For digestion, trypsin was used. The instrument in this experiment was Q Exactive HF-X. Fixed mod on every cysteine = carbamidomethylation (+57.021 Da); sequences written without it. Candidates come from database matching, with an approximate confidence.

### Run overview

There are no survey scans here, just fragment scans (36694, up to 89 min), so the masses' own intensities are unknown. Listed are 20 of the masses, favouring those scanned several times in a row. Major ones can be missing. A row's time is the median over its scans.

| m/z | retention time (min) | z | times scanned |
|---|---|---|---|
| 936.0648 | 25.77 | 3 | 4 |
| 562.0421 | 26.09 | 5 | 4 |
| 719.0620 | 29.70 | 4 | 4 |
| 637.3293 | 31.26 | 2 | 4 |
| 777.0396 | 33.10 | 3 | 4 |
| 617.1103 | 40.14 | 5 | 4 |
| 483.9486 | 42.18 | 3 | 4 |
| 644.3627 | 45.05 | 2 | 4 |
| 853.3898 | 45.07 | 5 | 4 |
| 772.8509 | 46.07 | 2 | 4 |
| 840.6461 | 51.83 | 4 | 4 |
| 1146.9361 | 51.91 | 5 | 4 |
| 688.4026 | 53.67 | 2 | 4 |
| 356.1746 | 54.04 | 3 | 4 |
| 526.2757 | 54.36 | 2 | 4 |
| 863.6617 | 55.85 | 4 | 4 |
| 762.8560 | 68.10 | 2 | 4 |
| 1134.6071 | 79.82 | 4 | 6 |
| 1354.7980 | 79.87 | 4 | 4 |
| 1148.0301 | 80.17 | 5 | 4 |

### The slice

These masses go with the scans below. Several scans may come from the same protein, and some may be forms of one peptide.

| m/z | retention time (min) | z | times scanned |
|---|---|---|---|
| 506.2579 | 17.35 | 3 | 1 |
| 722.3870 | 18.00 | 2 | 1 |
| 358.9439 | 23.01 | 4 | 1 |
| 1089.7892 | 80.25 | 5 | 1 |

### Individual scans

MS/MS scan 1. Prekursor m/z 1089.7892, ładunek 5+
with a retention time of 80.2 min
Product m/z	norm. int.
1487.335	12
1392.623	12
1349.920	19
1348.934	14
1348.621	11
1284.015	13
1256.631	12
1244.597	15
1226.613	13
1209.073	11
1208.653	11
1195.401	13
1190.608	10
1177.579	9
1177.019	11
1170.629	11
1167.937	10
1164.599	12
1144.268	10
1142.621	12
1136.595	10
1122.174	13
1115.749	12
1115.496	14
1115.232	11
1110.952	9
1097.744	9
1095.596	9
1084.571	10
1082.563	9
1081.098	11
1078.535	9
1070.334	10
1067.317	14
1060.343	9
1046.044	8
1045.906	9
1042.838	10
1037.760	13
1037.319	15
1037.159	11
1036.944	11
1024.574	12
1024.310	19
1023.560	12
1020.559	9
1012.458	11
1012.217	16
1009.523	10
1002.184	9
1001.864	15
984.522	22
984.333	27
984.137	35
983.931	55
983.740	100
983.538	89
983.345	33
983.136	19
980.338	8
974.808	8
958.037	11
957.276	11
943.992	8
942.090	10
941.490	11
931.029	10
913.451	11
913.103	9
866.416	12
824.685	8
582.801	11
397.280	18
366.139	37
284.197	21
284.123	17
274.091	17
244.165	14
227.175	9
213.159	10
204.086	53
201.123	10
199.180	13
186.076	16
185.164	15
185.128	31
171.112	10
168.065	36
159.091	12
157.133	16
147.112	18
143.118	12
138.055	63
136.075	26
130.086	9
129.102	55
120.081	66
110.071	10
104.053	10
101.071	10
Interpreted peaks: -
First choice: no reliable match

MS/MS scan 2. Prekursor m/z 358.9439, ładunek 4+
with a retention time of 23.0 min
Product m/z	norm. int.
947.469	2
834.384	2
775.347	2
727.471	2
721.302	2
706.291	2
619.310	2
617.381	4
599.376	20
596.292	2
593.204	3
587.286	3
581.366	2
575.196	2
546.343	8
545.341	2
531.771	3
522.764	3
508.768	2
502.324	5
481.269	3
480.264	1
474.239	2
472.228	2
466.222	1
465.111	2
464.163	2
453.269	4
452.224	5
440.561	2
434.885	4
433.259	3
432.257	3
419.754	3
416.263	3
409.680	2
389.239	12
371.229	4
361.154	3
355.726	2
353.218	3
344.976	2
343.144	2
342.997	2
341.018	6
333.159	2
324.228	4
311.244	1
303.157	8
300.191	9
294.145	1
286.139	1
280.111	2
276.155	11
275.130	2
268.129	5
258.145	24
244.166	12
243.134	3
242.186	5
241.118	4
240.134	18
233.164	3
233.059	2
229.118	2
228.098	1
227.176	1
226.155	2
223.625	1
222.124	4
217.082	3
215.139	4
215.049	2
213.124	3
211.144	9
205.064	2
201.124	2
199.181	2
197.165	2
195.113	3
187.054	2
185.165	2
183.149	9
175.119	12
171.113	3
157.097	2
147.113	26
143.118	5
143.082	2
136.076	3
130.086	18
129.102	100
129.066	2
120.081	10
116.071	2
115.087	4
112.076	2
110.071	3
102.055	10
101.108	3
Interpreted peaks: y1 +K = 147.11, y3 +EL = 389.24, y4 +L = 502.32, y5 +P = 599.38, y5 2+ = 300.19, b2 +EL = 243.13, b7 = 834.38, y1-H2O = 129.10, y1-NH3 = 130.09, y2-H2O = 242.19, y3-H2O = 371.23, y5-H2O = 581.37, a1 = 102.06, a2 = 215.14, internal PLEL = 453.27, imm. K = 101.11, imm. Y = 136.08
First choice: ELYLEDAPLELK - 90%

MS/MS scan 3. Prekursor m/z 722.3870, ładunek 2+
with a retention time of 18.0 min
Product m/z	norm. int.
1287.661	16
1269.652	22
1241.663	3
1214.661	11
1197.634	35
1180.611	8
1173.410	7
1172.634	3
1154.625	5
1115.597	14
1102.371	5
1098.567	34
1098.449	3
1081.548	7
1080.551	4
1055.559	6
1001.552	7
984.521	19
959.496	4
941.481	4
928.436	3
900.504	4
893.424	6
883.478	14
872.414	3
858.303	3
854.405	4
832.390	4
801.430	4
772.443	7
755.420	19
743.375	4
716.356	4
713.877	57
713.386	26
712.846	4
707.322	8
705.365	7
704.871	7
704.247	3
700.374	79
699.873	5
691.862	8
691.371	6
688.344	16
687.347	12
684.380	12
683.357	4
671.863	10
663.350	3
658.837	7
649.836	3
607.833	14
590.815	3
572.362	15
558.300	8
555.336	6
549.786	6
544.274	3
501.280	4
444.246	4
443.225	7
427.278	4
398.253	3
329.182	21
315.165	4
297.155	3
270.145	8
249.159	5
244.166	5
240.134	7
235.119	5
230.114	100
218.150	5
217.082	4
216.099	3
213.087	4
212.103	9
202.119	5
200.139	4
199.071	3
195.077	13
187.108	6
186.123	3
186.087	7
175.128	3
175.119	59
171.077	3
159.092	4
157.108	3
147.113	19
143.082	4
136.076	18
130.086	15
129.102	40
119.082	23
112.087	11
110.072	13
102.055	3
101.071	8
Interpreted peaks: y1 +R = 175.12, y4 +QLR = 572.36, y9 = 1115.60, y9 2+ = 558.30, y10 +V = 1214.66, y10 2+ = 607.83, y11 2+ +Q = 671.86, b2 +TQ = 230.11, b3 +V = 329.18, b8 = 872.41, b11 +QLR = 1269.65, y1-H2O = 157.11, y3-NH3 = 427.28, y4-NH3 = 555.34, y9-NH3 = 1098.57, y9-NH3 2+ = 549.79, y10-NH3 = 1197.63, y11-NH3 2+ = 663.35, b2-H2O = 212.10, b2-NH3 = 213.09, b8-H2O = 854.41, a2 = 202.12, a11 = 1241.66, precursor-H2O 2+ = 713.39, precursor-NH3 2+ = 713.88, internal DT-H2O = 199.07, internal DT = 217.08, internal QLR = 398.25, imm. Q = 101.07, imm. R-NH3 = 112.09
First choice: TQVDTQAQQLRR - 90%

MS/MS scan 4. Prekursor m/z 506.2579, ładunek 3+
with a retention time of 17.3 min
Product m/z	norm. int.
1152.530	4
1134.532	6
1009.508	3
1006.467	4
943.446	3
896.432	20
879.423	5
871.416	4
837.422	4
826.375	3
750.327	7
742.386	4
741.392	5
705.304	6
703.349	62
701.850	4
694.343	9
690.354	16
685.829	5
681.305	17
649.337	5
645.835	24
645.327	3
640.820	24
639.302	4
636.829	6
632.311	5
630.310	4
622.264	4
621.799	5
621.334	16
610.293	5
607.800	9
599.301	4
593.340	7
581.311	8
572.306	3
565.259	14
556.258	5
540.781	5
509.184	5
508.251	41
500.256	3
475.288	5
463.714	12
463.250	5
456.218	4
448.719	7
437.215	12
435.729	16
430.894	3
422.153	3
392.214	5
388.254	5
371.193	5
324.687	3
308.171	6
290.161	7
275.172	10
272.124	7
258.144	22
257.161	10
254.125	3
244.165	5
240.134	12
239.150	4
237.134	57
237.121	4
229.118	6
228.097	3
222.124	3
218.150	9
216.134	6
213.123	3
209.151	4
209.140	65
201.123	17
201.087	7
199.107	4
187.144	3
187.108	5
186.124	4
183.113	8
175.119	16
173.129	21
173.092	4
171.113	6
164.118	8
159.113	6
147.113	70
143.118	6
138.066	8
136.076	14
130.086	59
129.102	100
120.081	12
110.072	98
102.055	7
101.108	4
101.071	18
Interpreted peaks: y1 +K = 147.11, y2 +Q = 275.17, y7 = 896.43, y7 2+ = 448.72, y8 +L = 1009.51, y9 2+ +A = 540.78, b2 +LG = 171.11, b3 +H = 308.17, b4 +E = 437.22, b5 +A = 508.25, b6 +L = 621.33, b8 +TD = 837.42, b11 2+ +ELY = 621.80, b12 2+ +Q = 685.83, y1-H2O = 129.10, y1-NH3 = 130.09, y2-H2O = 257.16, y2-NH3 = 258.14, y7-NH3 = 879.42, b3-H2O = 290.16, a2 = 143.12, a6 = 593.34, precursor-H2O 3+ = 500.26, imm. Q = 101.07, imm. K = 101.11, imm. E = 102.06, imm. H = 110.07, imm. Y = 136.08
First choice: LGHEALTDELYQK - 95%

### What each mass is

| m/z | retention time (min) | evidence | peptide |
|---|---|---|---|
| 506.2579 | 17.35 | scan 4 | LGHEALTDELYQK |
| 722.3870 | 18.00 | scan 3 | TQVDTQAQQLRR |
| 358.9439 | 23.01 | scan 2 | ELYLEDAPLELK |
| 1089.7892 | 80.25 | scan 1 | no label |